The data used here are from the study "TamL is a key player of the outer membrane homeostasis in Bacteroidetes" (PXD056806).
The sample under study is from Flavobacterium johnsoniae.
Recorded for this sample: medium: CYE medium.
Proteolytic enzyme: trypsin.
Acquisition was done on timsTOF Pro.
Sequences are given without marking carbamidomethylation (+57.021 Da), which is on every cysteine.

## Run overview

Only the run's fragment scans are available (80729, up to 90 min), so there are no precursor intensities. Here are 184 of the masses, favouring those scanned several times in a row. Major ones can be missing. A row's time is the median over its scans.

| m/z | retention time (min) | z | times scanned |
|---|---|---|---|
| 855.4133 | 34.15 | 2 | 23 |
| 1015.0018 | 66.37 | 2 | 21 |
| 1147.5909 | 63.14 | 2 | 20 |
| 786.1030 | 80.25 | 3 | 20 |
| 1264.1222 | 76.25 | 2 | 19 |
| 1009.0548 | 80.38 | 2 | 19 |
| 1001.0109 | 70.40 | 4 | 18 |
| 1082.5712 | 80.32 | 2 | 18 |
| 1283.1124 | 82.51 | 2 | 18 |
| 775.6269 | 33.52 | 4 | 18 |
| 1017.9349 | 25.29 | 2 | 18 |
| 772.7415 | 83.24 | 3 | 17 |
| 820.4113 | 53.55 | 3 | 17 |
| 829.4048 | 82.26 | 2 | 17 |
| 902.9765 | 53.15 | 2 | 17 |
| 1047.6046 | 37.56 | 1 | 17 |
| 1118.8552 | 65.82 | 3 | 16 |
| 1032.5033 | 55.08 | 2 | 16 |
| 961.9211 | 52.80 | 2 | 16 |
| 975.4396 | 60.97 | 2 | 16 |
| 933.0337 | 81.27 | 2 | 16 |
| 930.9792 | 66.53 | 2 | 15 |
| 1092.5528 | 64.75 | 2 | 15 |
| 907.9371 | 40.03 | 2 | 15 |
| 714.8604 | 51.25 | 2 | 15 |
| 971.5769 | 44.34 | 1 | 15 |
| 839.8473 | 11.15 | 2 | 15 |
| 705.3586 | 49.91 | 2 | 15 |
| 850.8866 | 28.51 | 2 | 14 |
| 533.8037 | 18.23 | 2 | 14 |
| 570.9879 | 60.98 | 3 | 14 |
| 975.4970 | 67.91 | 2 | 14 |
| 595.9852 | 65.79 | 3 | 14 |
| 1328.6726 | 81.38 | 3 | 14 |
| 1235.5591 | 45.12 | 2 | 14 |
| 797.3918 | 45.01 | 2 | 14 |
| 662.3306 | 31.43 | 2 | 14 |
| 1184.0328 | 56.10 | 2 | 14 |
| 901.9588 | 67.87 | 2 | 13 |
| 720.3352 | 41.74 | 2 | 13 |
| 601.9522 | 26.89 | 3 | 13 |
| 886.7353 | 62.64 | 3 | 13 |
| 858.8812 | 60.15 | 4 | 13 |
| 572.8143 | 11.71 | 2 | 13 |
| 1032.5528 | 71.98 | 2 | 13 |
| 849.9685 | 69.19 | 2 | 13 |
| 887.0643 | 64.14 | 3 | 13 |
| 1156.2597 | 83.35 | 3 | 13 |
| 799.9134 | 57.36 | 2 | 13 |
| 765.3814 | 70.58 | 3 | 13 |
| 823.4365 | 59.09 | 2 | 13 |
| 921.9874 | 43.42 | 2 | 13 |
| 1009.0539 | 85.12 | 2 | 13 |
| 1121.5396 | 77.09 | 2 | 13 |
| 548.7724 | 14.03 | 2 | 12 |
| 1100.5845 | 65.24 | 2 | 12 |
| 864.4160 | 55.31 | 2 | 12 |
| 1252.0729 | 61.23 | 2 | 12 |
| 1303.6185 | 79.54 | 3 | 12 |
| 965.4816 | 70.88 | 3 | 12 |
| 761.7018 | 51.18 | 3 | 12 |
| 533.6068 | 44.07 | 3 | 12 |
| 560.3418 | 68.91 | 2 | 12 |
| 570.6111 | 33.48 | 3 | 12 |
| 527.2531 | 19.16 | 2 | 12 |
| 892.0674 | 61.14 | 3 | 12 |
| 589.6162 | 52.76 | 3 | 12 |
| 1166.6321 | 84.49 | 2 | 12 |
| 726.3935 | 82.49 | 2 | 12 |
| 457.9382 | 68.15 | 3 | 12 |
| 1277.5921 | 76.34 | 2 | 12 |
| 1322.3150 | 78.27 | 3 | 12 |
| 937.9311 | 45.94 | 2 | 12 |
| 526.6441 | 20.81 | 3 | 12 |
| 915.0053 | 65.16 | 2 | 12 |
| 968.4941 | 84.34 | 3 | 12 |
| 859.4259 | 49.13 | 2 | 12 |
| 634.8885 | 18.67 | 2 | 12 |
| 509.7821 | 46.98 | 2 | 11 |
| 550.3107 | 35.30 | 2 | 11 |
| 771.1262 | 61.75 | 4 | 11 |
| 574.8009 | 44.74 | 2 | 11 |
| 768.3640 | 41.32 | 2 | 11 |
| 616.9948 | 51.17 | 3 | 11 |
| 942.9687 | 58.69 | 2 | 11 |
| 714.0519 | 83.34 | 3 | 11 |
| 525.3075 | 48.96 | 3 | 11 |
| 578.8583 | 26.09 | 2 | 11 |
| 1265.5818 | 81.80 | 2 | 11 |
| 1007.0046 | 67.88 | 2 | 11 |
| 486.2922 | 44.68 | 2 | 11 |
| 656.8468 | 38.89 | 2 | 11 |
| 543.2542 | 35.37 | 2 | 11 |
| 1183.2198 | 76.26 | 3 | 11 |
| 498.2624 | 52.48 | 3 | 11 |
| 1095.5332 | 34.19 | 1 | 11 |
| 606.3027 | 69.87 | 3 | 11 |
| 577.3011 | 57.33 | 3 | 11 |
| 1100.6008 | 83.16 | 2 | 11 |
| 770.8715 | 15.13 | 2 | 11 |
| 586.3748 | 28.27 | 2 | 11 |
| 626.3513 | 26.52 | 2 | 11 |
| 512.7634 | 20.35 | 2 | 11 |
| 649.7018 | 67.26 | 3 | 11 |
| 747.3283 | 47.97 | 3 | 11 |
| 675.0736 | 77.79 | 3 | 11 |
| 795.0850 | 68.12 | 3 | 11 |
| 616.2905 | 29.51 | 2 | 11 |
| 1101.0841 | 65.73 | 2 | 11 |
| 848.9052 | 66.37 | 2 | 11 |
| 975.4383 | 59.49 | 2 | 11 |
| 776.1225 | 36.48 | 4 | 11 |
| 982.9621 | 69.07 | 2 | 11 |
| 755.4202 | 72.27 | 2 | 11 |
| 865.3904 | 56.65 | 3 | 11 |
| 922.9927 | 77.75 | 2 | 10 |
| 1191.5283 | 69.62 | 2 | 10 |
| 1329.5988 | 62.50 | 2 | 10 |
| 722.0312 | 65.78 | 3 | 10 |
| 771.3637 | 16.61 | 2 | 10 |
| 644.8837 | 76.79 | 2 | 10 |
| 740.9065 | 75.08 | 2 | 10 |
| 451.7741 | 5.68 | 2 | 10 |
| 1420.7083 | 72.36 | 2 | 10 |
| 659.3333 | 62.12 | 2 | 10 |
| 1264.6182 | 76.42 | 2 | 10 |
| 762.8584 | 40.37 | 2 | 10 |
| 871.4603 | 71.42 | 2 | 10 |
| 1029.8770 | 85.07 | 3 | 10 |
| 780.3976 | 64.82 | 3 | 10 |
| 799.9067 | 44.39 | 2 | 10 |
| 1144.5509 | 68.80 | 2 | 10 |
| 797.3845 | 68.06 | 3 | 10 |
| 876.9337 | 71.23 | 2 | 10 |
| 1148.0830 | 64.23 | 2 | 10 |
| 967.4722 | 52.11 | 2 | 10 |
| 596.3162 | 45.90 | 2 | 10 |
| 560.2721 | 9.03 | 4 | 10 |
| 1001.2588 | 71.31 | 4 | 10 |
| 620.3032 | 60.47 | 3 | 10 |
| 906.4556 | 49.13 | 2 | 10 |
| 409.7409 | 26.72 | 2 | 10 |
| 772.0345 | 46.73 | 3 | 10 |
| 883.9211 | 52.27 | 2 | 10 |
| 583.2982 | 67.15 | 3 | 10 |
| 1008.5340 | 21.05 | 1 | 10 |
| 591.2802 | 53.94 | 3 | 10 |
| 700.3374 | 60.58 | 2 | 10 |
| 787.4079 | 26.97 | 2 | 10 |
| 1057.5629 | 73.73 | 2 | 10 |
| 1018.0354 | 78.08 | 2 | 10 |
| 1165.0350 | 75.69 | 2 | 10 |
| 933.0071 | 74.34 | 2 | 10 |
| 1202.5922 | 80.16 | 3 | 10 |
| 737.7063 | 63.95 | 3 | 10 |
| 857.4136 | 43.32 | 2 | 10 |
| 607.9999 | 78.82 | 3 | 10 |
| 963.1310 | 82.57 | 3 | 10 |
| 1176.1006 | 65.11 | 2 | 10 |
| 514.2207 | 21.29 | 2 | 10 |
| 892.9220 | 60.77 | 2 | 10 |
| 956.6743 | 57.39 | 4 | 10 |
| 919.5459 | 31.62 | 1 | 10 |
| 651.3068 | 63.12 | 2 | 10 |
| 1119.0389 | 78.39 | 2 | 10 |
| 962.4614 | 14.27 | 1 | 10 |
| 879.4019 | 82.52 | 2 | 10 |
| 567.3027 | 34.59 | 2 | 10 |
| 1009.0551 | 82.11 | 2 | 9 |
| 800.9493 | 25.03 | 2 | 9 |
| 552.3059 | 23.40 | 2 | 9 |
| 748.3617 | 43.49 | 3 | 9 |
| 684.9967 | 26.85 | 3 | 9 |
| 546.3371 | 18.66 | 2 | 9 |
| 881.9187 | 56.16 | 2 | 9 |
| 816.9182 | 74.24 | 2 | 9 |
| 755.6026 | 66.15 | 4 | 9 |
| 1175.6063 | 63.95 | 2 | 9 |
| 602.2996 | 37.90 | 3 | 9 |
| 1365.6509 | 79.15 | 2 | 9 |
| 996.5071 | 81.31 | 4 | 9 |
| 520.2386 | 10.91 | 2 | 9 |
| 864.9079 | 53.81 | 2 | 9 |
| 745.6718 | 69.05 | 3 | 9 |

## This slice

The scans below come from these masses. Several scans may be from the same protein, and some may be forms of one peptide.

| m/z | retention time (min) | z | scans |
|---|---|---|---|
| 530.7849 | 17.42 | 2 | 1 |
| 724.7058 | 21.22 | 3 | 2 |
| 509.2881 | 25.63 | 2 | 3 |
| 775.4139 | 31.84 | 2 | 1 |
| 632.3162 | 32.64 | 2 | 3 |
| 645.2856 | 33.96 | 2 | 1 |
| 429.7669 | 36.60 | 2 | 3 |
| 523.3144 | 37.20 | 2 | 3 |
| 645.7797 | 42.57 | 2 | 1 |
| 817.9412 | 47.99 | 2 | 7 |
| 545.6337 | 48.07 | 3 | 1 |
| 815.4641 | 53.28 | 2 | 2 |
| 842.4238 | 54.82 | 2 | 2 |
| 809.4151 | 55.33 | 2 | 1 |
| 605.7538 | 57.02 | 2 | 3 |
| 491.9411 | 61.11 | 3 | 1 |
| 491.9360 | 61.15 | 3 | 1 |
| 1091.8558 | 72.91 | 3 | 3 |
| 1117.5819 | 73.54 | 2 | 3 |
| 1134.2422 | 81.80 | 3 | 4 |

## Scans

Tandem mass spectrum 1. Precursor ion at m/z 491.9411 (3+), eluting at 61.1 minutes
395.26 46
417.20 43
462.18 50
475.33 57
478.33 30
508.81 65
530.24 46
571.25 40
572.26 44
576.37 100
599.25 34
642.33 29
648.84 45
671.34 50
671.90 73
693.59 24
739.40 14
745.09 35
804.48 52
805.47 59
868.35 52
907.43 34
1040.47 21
Peak labels: y4 = 475.33 | y5 = 576.37 | y7 = 804.48
Peptide matches: {"MGNGVPILDTVTKK at M+1": "speculative, 30%", "MGN[Deamidated]GVPILDTVTKK": "speculative, 30%", "something else": "tentative, 40%"}
The 1 Da shift has two readings: isotope or deamidation.
Source protein: Pseudouridine synthase (Q8RIU2), if the peptide is right

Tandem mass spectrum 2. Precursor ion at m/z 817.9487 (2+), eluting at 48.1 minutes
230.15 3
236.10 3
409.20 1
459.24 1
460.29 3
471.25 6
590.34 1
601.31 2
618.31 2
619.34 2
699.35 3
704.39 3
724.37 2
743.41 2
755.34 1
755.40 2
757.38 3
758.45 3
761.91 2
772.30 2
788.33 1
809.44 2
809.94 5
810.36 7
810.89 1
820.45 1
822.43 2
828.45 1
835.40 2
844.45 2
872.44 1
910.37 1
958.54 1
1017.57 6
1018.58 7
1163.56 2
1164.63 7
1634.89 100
Peak labels: y4 = 460.29 | y7 = 758.45 | y10 = 1017.57 | y11 = 1164.63 | y13(2+) = 704.39 | b4 = 471.25 | b5 = 618.31 | b5-NH3 = 601.31 | precursor-NH3(2+) = 809.44 | precursor = 1634.89 | y10+i = 1018.58
Peptide matches: {"INDKFTTGANITIAR": "good, 90%"}
Source protein: SusC-like TonB-dependent receptor (Fjoh_4255, A5FC08)

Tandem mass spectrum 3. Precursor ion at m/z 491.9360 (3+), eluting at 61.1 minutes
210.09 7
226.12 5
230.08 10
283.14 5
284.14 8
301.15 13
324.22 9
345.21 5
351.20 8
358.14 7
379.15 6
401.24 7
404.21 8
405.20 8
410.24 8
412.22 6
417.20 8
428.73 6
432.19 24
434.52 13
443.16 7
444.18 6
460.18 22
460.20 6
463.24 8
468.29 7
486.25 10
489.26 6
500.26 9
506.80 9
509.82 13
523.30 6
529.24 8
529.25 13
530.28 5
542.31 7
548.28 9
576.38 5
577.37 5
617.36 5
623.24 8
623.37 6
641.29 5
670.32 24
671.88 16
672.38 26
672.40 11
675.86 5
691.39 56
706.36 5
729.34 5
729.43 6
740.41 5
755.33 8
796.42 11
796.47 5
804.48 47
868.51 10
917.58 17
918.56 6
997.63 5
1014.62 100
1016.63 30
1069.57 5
Peak labels: y5 = 576.38 | y6 = 691.39 | y7 = 804.48 | y8 = 917.58 | y9 = 1014.62 | y13(2+) = 671.88 | b5 = 460.18 | b7 = 670.32 | b5-NH3 = 443.16 | internal GN[Deamidated]G = 230.08 | internal DTVT = 417.20
Peptide matches: {"MGN[Deamidated]GVPILDTVTKK": "fair, 75%", "something else": "speculative, 25%"}
Source protein: Pseudouridine synthase (Q8RIU2), if the peptide is right

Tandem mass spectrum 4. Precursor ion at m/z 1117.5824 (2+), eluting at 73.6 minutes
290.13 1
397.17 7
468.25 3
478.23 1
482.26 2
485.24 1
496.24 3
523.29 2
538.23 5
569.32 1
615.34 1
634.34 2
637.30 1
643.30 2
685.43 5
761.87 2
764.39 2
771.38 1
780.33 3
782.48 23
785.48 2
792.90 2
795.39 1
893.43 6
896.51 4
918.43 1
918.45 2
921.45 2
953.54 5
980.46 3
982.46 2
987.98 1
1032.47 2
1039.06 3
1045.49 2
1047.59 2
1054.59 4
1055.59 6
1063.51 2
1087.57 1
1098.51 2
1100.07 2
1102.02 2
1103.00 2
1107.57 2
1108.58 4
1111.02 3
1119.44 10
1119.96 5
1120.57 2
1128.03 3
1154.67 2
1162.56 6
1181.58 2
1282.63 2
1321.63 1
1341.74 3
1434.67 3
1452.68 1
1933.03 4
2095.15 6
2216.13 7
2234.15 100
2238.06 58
Peak labels: y7 = 685.43 | y8 = 782.48 | y9 = 896.51 | y10 = 953.54 | y11 = 1054.59 | y14 = 1341.74 | y19 = 1933.03 | b6 = 615.34 | b8 = 893.43 | b9 = 980.46 | b14 = 1452.68 | b10-H2O = 1063.51 | b11-H2O = 1162.56 | b14-H2O = 1434.67 | precursor-H2O(2+) = 1108.58 | precursor = 2234.15 | internal PPTGGL = 523.29 | y11+i = 1055.59
Peptide matches: {"ETALSLDYSTVTGNPPTGGLLK": "good, 90%"}
Source protein: Hypothetical lipoprotein (Fjoh_3180, A5FF18)

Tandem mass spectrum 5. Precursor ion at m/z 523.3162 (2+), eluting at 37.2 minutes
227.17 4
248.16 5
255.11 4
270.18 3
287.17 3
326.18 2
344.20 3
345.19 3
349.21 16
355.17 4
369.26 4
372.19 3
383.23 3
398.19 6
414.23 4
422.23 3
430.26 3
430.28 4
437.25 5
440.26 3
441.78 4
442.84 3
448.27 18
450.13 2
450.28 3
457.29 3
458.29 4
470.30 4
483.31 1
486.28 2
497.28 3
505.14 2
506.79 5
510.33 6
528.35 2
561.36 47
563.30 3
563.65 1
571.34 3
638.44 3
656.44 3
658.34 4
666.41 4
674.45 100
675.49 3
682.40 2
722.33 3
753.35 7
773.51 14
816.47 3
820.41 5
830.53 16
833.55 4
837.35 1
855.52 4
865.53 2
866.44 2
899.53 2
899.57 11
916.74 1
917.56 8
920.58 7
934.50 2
Peak labels: y2 = 248.16 | y3 = 349.21 | y4 = 448.27 | y5 = 561.36 | y6 = 674.45 | y7 = 773.51 | y8 = 830.53 | y9 = 917.56 | b5 = 372.19 | b10 = 899.53 | y6-H2O = 656.44 | y9-H2O = 899.57 | y9-H2O(2+) = 450.28 | b4-H2O = 255.11 | internal GVI = 270.18
Peptide matches: {"GASGVIIVTTK": "firm, 99%"}
Source protein: SusC-like TonB-dependent receptor (Fjoh_4255, A5FC08)

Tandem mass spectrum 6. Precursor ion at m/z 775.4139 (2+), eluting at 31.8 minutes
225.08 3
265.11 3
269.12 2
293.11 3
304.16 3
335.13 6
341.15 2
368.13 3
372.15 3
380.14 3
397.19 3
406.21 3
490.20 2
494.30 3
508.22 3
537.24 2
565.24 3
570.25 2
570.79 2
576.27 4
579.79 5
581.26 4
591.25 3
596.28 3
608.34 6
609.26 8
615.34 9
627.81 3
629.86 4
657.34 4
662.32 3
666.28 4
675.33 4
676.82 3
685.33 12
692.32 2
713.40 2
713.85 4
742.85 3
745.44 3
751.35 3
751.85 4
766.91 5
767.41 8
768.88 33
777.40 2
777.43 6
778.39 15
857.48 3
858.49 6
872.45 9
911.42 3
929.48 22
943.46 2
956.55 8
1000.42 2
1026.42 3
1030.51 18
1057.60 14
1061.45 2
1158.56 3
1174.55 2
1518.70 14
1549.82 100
Peak labels: y2 = 304.16 | y5 = 615.34 | y7 = 857.48 | y8 = 956.55 | y9 = 1057.60 | b2 = 293.11 | b5-H2O = 576.27 | b6-H2O = 675.33 | a2 = 265.11 | precursor-NH3(2+) = 766.91
Peptide matches: {"EYTVTVNKPITER": "good, 90%"}
Source protein: Pseudouridine synthase (Q8RIU2)

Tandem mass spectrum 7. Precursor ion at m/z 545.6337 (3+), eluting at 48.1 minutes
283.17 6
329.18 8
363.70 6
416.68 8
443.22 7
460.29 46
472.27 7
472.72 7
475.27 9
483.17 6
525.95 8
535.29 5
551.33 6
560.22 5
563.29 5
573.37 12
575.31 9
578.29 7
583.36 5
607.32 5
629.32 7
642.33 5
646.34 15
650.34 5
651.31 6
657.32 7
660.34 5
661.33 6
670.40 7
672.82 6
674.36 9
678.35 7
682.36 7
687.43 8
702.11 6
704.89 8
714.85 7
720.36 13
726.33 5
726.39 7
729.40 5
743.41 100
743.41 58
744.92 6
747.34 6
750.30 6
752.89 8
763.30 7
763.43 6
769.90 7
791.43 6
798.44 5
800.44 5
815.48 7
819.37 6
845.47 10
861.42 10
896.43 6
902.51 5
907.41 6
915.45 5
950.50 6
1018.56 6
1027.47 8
Peak labels: y4 = 460.29 | y5 = 573.37 | y6 = 687.43 | y8 = 815.48 | y6-NH3 = 670.40 | y8-NH3 = 798.44 | y14-NH3(2+) = 752.89
Peptide matches: {"INDKFTTGANITIAR": "good, 85%", "TKAEFTITPGSEVVR": "speculative, 5%"}
Different peptides fit this precursor.
Source protein: SusC-like TonB-dependent receptor (Fjoh_4255, A5FC08)

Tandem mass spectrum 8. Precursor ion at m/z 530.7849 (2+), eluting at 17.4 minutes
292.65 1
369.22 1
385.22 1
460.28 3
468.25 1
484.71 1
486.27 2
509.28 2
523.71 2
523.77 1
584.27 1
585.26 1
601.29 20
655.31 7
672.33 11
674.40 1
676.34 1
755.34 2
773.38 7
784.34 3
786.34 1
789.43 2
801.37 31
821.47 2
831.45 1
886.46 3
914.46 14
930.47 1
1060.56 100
Peak labels: y4 = 460.28 | y6 = 676.34 | y7 = 789.43 | b3 = 385.22 | b4 = 486.27 | b5 = 601.29 | b6 = 672.33 | b7 = 801.37 | b8 = 914.46 | y8-H2O = 886.46 | b4-H2O = 468.25 | b5-NH3 = 584.27 | b6-NH3 = 655.31 | b7-NH3 = 784.34 | a7 = 773.38 | precursor = 1060.56
Peptide matches: {"RDLTDAEIK": "firm, 99%"}
Source protein: Pseudouridine synthase (Q8RIU2)

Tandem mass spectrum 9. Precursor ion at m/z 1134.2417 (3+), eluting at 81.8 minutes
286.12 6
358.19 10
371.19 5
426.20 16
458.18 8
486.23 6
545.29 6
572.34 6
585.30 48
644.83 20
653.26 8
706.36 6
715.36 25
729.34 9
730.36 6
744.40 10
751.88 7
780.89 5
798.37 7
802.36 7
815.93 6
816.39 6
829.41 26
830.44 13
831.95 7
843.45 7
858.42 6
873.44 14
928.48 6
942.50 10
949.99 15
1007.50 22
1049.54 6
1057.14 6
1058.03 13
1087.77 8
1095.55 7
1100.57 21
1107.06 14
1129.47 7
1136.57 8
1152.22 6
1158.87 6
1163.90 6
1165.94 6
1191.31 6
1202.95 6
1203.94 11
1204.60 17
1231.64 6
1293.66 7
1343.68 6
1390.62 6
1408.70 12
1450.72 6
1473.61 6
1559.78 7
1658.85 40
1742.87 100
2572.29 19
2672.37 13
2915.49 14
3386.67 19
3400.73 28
Peak labels: y6 = 715.36 | y6(2+) = 358.19 | y7 = 829.41 | y8 = 942.50 | y9(2+) = 545.29 | y10 = 1204.60 | y15 = 1742.87 | y17(2+) = 949.99 | y18(2+) = 1007.50 | y24 = 2672.37 | y26(2+) = 1408.70 | y27 = 2915.49 | b3 = 286.12 | b5 = 486.23 | b6 = 585.30 | b8 = 729.34 | b9 = 816.39 | b16 = 1559.78 | b17 = 1658.85 | b25 = 2572.29 | b9-H2O = 798.37 | internal VVDG = 371.19 | internal PVDN = 426.20
Peptide matches: {"GNNSLVGSSPLYVVDGVPVDNIDFLNPQDISR": "good, 90%"}
Source protein: SusC-like TonB-dependent receptor (Fjoh_4255, A5FC08)

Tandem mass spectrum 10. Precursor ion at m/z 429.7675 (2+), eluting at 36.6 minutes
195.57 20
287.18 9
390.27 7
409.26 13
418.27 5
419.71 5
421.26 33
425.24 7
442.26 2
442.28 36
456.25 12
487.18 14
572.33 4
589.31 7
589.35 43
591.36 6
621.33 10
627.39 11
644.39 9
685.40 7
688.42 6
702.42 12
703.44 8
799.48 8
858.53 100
Peak labels: y4 = 442.28 | y5 = 589.35 | y6 = 702.42 | b5 = 627.39 | y5-NH3 = 572.33 | y6-NH3 = 685.40 | precursor-NH3(2+) = 421.26 | precursor = 858.53
Peptide matches: {"RIFPIGR": "firm, 99%"}
Source protein: Pseudouridine synthase (Q8RIU2)

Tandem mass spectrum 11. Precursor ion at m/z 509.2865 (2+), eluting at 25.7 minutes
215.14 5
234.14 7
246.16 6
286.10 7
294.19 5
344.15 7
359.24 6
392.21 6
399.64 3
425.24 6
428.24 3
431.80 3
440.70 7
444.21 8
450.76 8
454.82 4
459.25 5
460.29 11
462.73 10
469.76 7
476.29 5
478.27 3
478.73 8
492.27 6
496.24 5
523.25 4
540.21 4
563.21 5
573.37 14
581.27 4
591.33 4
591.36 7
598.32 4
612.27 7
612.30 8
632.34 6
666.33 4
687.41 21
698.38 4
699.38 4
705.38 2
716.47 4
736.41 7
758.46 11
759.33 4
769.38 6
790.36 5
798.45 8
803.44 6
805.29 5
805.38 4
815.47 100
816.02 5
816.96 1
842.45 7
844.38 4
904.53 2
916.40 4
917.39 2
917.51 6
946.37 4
Against scan 7, the neutral mass is about 617.32 Da lighter. Recurring here: that scan's y4, y5, y6 and y8.
Peak labels: y2 = 246.16 | y3 = 359.24 | y4 = 460.29 | y5 = 573.37 | y6 = 687.41 | y7 = 758.46 | y8 = 815.47 | y8-NH3 = 798.45 | internal TGAN = 344.15
Peptide matches: {"TTGANITIAR": "firm, 99%"}
Source protein: SusC-like TonB-dependent receptor (Fjoh_4255, A5FC08)

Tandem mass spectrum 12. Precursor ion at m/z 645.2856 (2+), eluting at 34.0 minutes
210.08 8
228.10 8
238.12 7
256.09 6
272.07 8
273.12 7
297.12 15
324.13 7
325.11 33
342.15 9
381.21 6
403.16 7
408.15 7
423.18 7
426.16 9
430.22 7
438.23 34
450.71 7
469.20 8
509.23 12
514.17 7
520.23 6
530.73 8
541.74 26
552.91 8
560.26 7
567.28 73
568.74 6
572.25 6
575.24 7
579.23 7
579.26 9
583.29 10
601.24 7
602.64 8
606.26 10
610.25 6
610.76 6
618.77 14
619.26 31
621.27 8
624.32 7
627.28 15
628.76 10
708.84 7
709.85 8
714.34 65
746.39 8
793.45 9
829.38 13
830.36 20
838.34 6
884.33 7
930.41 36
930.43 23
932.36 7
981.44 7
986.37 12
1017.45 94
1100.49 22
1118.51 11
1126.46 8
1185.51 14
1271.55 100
Peak labels: y3 = 381.21 | y4 = 438.23 | y5 = 567.28 | y6 = 714.34 | y7 = 829.38 | y8 = 930.41 | y9 = 1017.45 | y9(2+) = 509.23 | y10 = 1118.51 | b3 = 273.12 | y10-H2O = 1100.49 | y11-H2O(2+) = 579.26 | b3-NH3 = 256.09 | b4-H2O = 342.15
Peptide matches: {"NGTSTDFEGSFK": "firm, 99%"}
Source protein: SusC-like TonB-dependent receptor (Fjoh_4255, A5FC08)

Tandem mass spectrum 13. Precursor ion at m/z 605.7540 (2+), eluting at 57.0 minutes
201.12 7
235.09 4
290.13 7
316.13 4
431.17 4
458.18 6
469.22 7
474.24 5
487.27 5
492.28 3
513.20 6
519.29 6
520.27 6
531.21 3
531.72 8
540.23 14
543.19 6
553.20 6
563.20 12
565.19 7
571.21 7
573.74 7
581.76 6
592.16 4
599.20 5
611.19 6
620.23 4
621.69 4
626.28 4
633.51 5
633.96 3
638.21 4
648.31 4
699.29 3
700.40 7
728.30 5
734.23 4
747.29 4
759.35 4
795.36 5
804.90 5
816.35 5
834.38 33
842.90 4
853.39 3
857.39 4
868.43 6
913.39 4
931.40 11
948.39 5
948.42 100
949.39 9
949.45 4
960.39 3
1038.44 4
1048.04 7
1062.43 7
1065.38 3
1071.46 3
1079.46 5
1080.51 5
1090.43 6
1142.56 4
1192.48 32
Peak labels: y4 = 648.31 | y6 = 834.38 | y7 = 948.42 | y8 = 1079.46 | y8(2+) = 540.23 | b5 = 563.20 | y5-H2O = 759.35 | y6-H2O = 816.35 | y7-NH3 = 931.40 | y8-NH3 = 1062.43 | y8-NH3(2+) = 531.72 | a2 = 235.09 | internal EW = 316.13
Peptide matches: {"MMNGEEWWK": "firm, 99%"}
Source protein: SusC-like TonB-dependent receptor (Fjoh_4255, A5FC08)

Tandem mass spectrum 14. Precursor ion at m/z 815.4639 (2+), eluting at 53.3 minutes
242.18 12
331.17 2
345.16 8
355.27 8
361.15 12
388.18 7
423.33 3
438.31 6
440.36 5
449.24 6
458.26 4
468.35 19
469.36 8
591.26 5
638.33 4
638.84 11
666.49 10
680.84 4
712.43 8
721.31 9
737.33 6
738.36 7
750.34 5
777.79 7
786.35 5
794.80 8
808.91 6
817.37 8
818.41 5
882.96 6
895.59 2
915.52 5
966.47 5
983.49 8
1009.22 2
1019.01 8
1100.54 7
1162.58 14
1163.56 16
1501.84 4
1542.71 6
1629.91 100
Peak labels: y9 = 966.47 | y11 = 1162.58 | y12(2+) = 638.33 | y14 = 1501.84 | b2 = 242.18 | b3 = 355.27 | b4 = 468.35 | a4 = 440.36 | precursor = 1629.91
Peptide matches: {"KIILPVGATPTDYNK": "good, 90%"}
Source protein: Hypothetical lipoprotein (Fjoh_3180, A5FF18)

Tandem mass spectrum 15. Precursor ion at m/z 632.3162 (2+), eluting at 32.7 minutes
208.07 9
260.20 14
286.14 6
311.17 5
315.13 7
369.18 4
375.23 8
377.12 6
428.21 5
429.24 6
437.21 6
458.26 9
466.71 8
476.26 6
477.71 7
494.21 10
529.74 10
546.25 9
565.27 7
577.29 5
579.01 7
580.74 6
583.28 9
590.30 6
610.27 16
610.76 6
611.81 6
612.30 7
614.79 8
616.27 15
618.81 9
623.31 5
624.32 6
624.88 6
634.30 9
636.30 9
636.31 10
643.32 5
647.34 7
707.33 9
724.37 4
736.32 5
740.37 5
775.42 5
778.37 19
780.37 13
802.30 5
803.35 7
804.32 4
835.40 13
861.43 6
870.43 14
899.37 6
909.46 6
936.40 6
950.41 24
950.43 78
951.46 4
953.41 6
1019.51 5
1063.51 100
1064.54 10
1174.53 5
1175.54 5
Peak labels: y5 = 565.27 | y6 = 636.30 | y7 = 707.33 | y8 = 778.37 | y9 = 835.40 | y10 = 950.43 | y11 = 1063.51 | b4 = 429.24 | y10-H2O(2+) = 466.71 | precursor-H2O(2+) = 623.31 | internal IN[Deamidated]G = 286.14
Peptide matches: {"VTIN[Deamidated]GAAAEMGTK": "firm, 99%"}
Source protein: Pseudouridine synthase (Q8RIU2)

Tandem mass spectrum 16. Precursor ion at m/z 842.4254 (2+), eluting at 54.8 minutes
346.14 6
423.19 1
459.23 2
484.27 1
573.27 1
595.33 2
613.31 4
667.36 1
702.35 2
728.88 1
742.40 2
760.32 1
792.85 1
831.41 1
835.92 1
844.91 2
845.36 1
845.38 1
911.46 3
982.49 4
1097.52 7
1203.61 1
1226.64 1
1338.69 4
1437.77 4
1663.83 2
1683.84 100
Peak labels: y5 = 595.33 | y9 = 911.46 | y10 = 982.49 | y11 = 1097.52 | y12(2+) = 613.31 | y13 = 1338.69 | y14 = 1437.77 | b3 = 346.14 | b4 = 459.23 | b6 = 702.35 | precursor = 1683.84
Peptide matches: {"MDVLKDASSAAIYGSR": "good, 90%"}
Source protein: SusC-like TonB-dependent receptor (Fjoh_4255, A5FC08)

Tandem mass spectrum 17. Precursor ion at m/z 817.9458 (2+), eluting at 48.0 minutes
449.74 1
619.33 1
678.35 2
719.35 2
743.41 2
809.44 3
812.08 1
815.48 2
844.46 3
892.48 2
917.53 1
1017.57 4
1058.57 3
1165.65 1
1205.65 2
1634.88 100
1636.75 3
Peak labels: y7 = 743.41 | y8 = 844.46 | y11 = 1205.65 | b6 = 678.35 | b8 = 892.48 | precursor = 1634.88
Peptide matches: {"TKAEFTITPGSEVVR": "good, 90%"}
Source protein: Aconitate hydratase A (Fjoh_1952, A5FII8)

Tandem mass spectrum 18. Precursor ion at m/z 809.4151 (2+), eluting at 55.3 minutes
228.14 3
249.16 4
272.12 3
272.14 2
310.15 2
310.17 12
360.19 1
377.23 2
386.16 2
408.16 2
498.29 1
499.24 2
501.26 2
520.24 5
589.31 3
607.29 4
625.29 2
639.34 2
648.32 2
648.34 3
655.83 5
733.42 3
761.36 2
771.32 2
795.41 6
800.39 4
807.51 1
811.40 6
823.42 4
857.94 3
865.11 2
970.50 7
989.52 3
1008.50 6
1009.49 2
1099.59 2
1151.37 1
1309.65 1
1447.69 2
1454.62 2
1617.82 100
Peak labels: y2 = 310.17 | y5 = 639.34 | y7 = 823.42 | y8 = 970.50 | y12 = 1447.69 | b5 = 520.24 | b6 = 648.34 | b7 = 795.41 | precursor-H2O(2+) = 800.39 | precursor = 1617.82
Peptide matches: {"LGAYDKFPSTLDYK": "fair, 70%", "something else": "speculative, 30%"}
Source protein: Hypothetical lipoprotein (Fjoh_3180, A5FF18), if the peptide is right

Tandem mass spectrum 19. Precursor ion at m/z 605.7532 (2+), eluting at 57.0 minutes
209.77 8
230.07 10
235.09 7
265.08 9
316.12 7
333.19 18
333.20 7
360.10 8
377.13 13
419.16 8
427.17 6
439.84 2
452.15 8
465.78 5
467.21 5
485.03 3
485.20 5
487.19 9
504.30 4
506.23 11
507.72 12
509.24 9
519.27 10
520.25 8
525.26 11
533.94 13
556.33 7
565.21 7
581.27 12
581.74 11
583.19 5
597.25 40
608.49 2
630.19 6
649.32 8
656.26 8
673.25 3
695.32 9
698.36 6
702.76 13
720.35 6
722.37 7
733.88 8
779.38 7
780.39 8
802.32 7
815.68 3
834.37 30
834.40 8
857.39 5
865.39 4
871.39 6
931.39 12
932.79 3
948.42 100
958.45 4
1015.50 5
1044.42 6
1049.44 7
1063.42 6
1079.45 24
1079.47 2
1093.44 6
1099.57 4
Same precursor as scan 13 and at about the same time. Shared peaks include scan 13's y6, y7 and y8.
Peak labels: y2 = 333.19 | y3 = 519.27 | y6 = 834.37 | y7 = 948.42 | y8 = 1079.47 | b3 = 377.13 | y7-NH3 = 931.39 | b3-NH3 = 360.10 | a2 = 235.09 | precursor-NH3(2+) = 597.25
Peptide matches: {"MMNGEEWWK": "firm, 99%"}
Source protein: SusC-like TonB-dependent receptor (Fjoh_4255, A5FC08)

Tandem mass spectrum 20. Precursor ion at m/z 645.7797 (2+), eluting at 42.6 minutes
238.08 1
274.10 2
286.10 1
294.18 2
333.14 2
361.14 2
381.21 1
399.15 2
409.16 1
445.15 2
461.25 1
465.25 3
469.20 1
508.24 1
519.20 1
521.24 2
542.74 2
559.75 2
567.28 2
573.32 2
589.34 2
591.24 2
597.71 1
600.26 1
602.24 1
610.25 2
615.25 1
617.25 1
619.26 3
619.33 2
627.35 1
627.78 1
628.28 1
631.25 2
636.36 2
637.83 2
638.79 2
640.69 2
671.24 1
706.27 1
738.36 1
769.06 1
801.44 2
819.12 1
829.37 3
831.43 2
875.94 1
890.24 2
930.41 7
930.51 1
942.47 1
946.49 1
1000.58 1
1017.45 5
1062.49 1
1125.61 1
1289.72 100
Compared with scan 12, the neutral mass is about 0.99 Da heavier. Shared peaks include scan 12's y3, y5, y7, y8 and y9. Moved by the same mass: scan 12's b3 to 274.10.
Peak labels: y2 = 294.18 | y3 = 381.21 | y5 = 567.28 | y7 = 829.37 | y8 = 930.41 | y9 = 1017.45 | y10(2+) = 559.75 | b3 = 274.10 | b4 = 361.14 | b5-NH3 = 445.15 | b7-H2O = 706.27 | a4 = 333.14
Peptide matches: {"N[Deamidated]GTSTDFEGSFK": "good, 85%", "something else": "speculative, 15%"}
Source protein: SusC-like TonB-dependent receptor (Fjoh_4255, A5FC08)

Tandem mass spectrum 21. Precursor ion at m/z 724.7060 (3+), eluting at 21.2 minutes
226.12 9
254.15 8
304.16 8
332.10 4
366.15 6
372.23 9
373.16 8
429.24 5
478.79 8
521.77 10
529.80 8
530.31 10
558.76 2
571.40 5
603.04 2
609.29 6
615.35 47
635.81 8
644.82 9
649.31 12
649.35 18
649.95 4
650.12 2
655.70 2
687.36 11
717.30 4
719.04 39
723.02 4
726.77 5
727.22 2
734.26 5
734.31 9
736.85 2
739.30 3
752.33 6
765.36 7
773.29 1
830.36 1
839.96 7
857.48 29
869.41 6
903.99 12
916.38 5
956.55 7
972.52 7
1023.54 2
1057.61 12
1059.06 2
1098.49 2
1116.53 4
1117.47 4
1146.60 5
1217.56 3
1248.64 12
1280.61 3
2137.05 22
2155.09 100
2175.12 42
Relative to scan 6, the neutral mass is about 622.28 Da heavier. Shared peaks include that scan's y2, y5, y7, y8 and y9.
Peak labels: y2 = 304.16 | y5 = 615.35 | y6(2+) = 372.23 | y7 = 857.48 | y7(2+) = 429.24 | y8 = 956.55 | y8(2+) = 478.79 | y9 = 1057.61 | y15(2+) = 903.99 | y16(2+) = 972.52 | b3 = 366.15 | b6 = 752.33 | b6-H2O = 734.31 | b9-NH3 = 1098.49 | b11-H2O(2+) = 649.31 | precursor-NH3(3+) = 719.04
Peptide matches: {"NNHEKEYTVTVNKPITER": "firm, 99%"}
Source protein: Pseudouridine synthase (Q8RIU2)

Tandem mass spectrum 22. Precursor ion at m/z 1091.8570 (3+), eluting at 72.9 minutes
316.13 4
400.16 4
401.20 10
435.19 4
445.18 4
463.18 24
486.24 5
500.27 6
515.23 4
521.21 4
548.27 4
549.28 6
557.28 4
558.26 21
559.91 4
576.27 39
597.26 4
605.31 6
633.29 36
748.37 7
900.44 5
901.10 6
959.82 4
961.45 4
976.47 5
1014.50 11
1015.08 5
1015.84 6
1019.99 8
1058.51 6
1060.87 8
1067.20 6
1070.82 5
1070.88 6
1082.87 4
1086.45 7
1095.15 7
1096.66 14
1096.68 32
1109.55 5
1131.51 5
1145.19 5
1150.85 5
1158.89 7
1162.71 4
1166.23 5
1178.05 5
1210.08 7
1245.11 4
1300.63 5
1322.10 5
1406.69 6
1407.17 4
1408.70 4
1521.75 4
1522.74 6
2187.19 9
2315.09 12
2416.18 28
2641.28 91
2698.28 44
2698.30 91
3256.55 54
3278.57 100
Peak labels: y17(2+) = 976.47 | y18(2+) = 1019.99 | y20 = 2315.09 | y21 = 2416.18 | y24 = 2641.28 | y25 = 2698.30 | y28(3+) = 1014.50 | b4 = 463.18 | b5 = 576.27 | b6 = 633.29 | b3-H2O = 316.13 | b4-H2O = 445.18 | b5-H2O = 558.26 | a4 = 435.19 | a5 = 548.27 | internal TEIG = 401.20
Peptide matches: {"TMTEIGPGATIYSYGEHPYVWNGTASTLTR": "tentative, 60%", "something else": "tentative, 40%"}
Source protein: Hypothetical lipoprotein (Fjoh_3180, A5FF18), if the peptide is right

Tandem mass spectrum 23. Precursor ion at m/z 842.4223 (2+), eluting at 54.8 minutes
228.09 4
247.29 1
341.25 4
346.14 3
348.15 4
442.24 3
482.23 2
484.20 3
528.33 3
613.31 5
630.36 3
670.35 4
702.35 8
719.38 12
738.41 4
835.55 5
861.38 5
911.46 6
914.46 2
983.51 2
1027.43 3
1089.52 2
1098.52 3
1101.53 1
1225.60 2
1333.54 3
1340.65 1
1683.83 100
Same precursor as scan 16 and at about the same time. Recurring here: that scan's b3, b6, y9 and y12(2+).
Peak labels: y4 = 482.23 | y9 = 911.46 | y12 = 1225.60 | y12(2+) = 613.31 | y14(2+) = 719.38 | b3 = 346.14 | b6 = 702.35 | b11 = 1089.52 | precursor = 1683.83 | internal VLK = 341.25
Peptide matches: {"MDVLKDASSAAIYGSR": "good, 90%"}
Source protein: SusC-like TonB-dependent receptor (Fjoh_4255, A5FC08)

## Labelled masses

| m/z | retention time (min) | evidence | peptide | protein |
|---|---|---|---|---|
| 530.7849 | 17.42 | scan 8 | RDLTDAEIK | Pseudouridine synthase (Q8RIU2) |
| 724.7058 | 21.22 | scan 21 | NNHEKEYTVTVNKPITER | Pseudouridine synthase (Q8RIU2) |
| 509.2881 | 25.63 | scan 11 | TTGANITIAR | SusC-like TonB-dependent receptor (A5FC08) |
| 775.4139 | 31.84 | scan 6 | EYTVTVNKPITER | Pseudouridine synthase (Q8RIU2) |
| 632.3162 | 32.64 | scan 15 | VTIN[Deamidated]GAAAEMGTK | Pseudouridine synthase (Q8RIU2) |
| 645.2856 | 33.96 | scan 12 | NGTSTDFEGSFK | SusC-like TonB-dependent receptor (A5FC08) |
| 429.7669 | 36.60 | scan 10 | RIFPIGR | Pseudouridine synthase (Q8RIU2) |
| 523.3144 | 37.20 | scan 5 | GASGVIIVTTK | SusC-like TonB-dependent receptor (A5FC08) |
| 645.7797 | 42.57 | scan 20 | N[Deamidated]GTSTDFEGSFK | SusC-like TonB-dependent receptor (A5FC08) |
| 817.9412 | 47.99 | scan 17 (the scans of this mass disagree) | TKAEFTITPGSEVVR | Aconitate hydratase A (A5FII8) |
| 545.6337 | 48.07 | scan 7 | INDKFTTGANITIAR | SusC-like TonB-dependent receptor (A5FC08) |
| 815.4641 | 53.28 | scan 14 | KIILPVGATPTDYNK | Hypothetical lipoprotein (A5FF18) |
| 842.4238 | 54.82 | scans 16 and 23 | MDVLKDASSAAIYGSR | SusC-like TonB-dependent receptor (A5FC08) |
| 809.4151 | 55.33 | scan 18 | LGAYDKFPSTLDYK (uncertain) | Hypothetical lipoprotein (A5FF18), if the peptide is right |
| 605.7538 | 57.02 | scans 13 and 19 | MMNGEEWWK | SusC-like TonB-dependent receptor (A5FC08) |
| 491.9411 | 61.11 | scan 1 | MGNGVPILDTVTKK at M+1 (only a guess) | Pseudouridine synthase (Q8RIU2), if the peptide is right |
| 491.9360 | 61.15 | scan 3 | MGN[Deamidated]GVPILDTVTKK (uncertain) | Pseudouridine synthase (Q8RIU2), if the peptide is right |
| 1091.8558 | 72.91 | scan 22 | TMTEIGPGATIYSYGEHPYVWNGTASTLTR (uncertain) | Hypothetical lipoprotein (A5FF18), if the peptide is right |
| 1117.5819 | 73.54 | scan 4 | ETALSLDYSTVTGNPPTGGLLK | Hypothetical lipoprotein (A5FF18) |
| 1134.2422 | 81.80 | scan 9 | GNNSLVGSSPLYVVDGVPVDNIDFLNPQDISR | SusC-like TonB-dependent receptor (A5FC08) |

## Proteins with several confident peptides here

- Scans 2, 5, 7, 9, 11, 12, 13, 16, 19, 20 and 23: 7 peptides of SusC-like TonB-dependent receptor (Fjoh_4255, A5FC08). These scans cover residues 60-71, 178-236, 264-272 and 372-386 of its 1034 residues.
- Scans 4 and 14: 2 peptides of Hypothetical lipoprotein (Fjoh_3180, A5FF18). These scans cover residues 190-204 and 251-272 of its 407 residues. Scans 18 and 22 may belong here too.
- Scans 6, 8, 10, 15 and 21: 5 peptides of Pseudouridine synthase (Q8RIU2). These scans cover residues 32-44, 97-103, 129-146 and 219-227 of its 304 residues. Scans 1 and 3 may belong here too.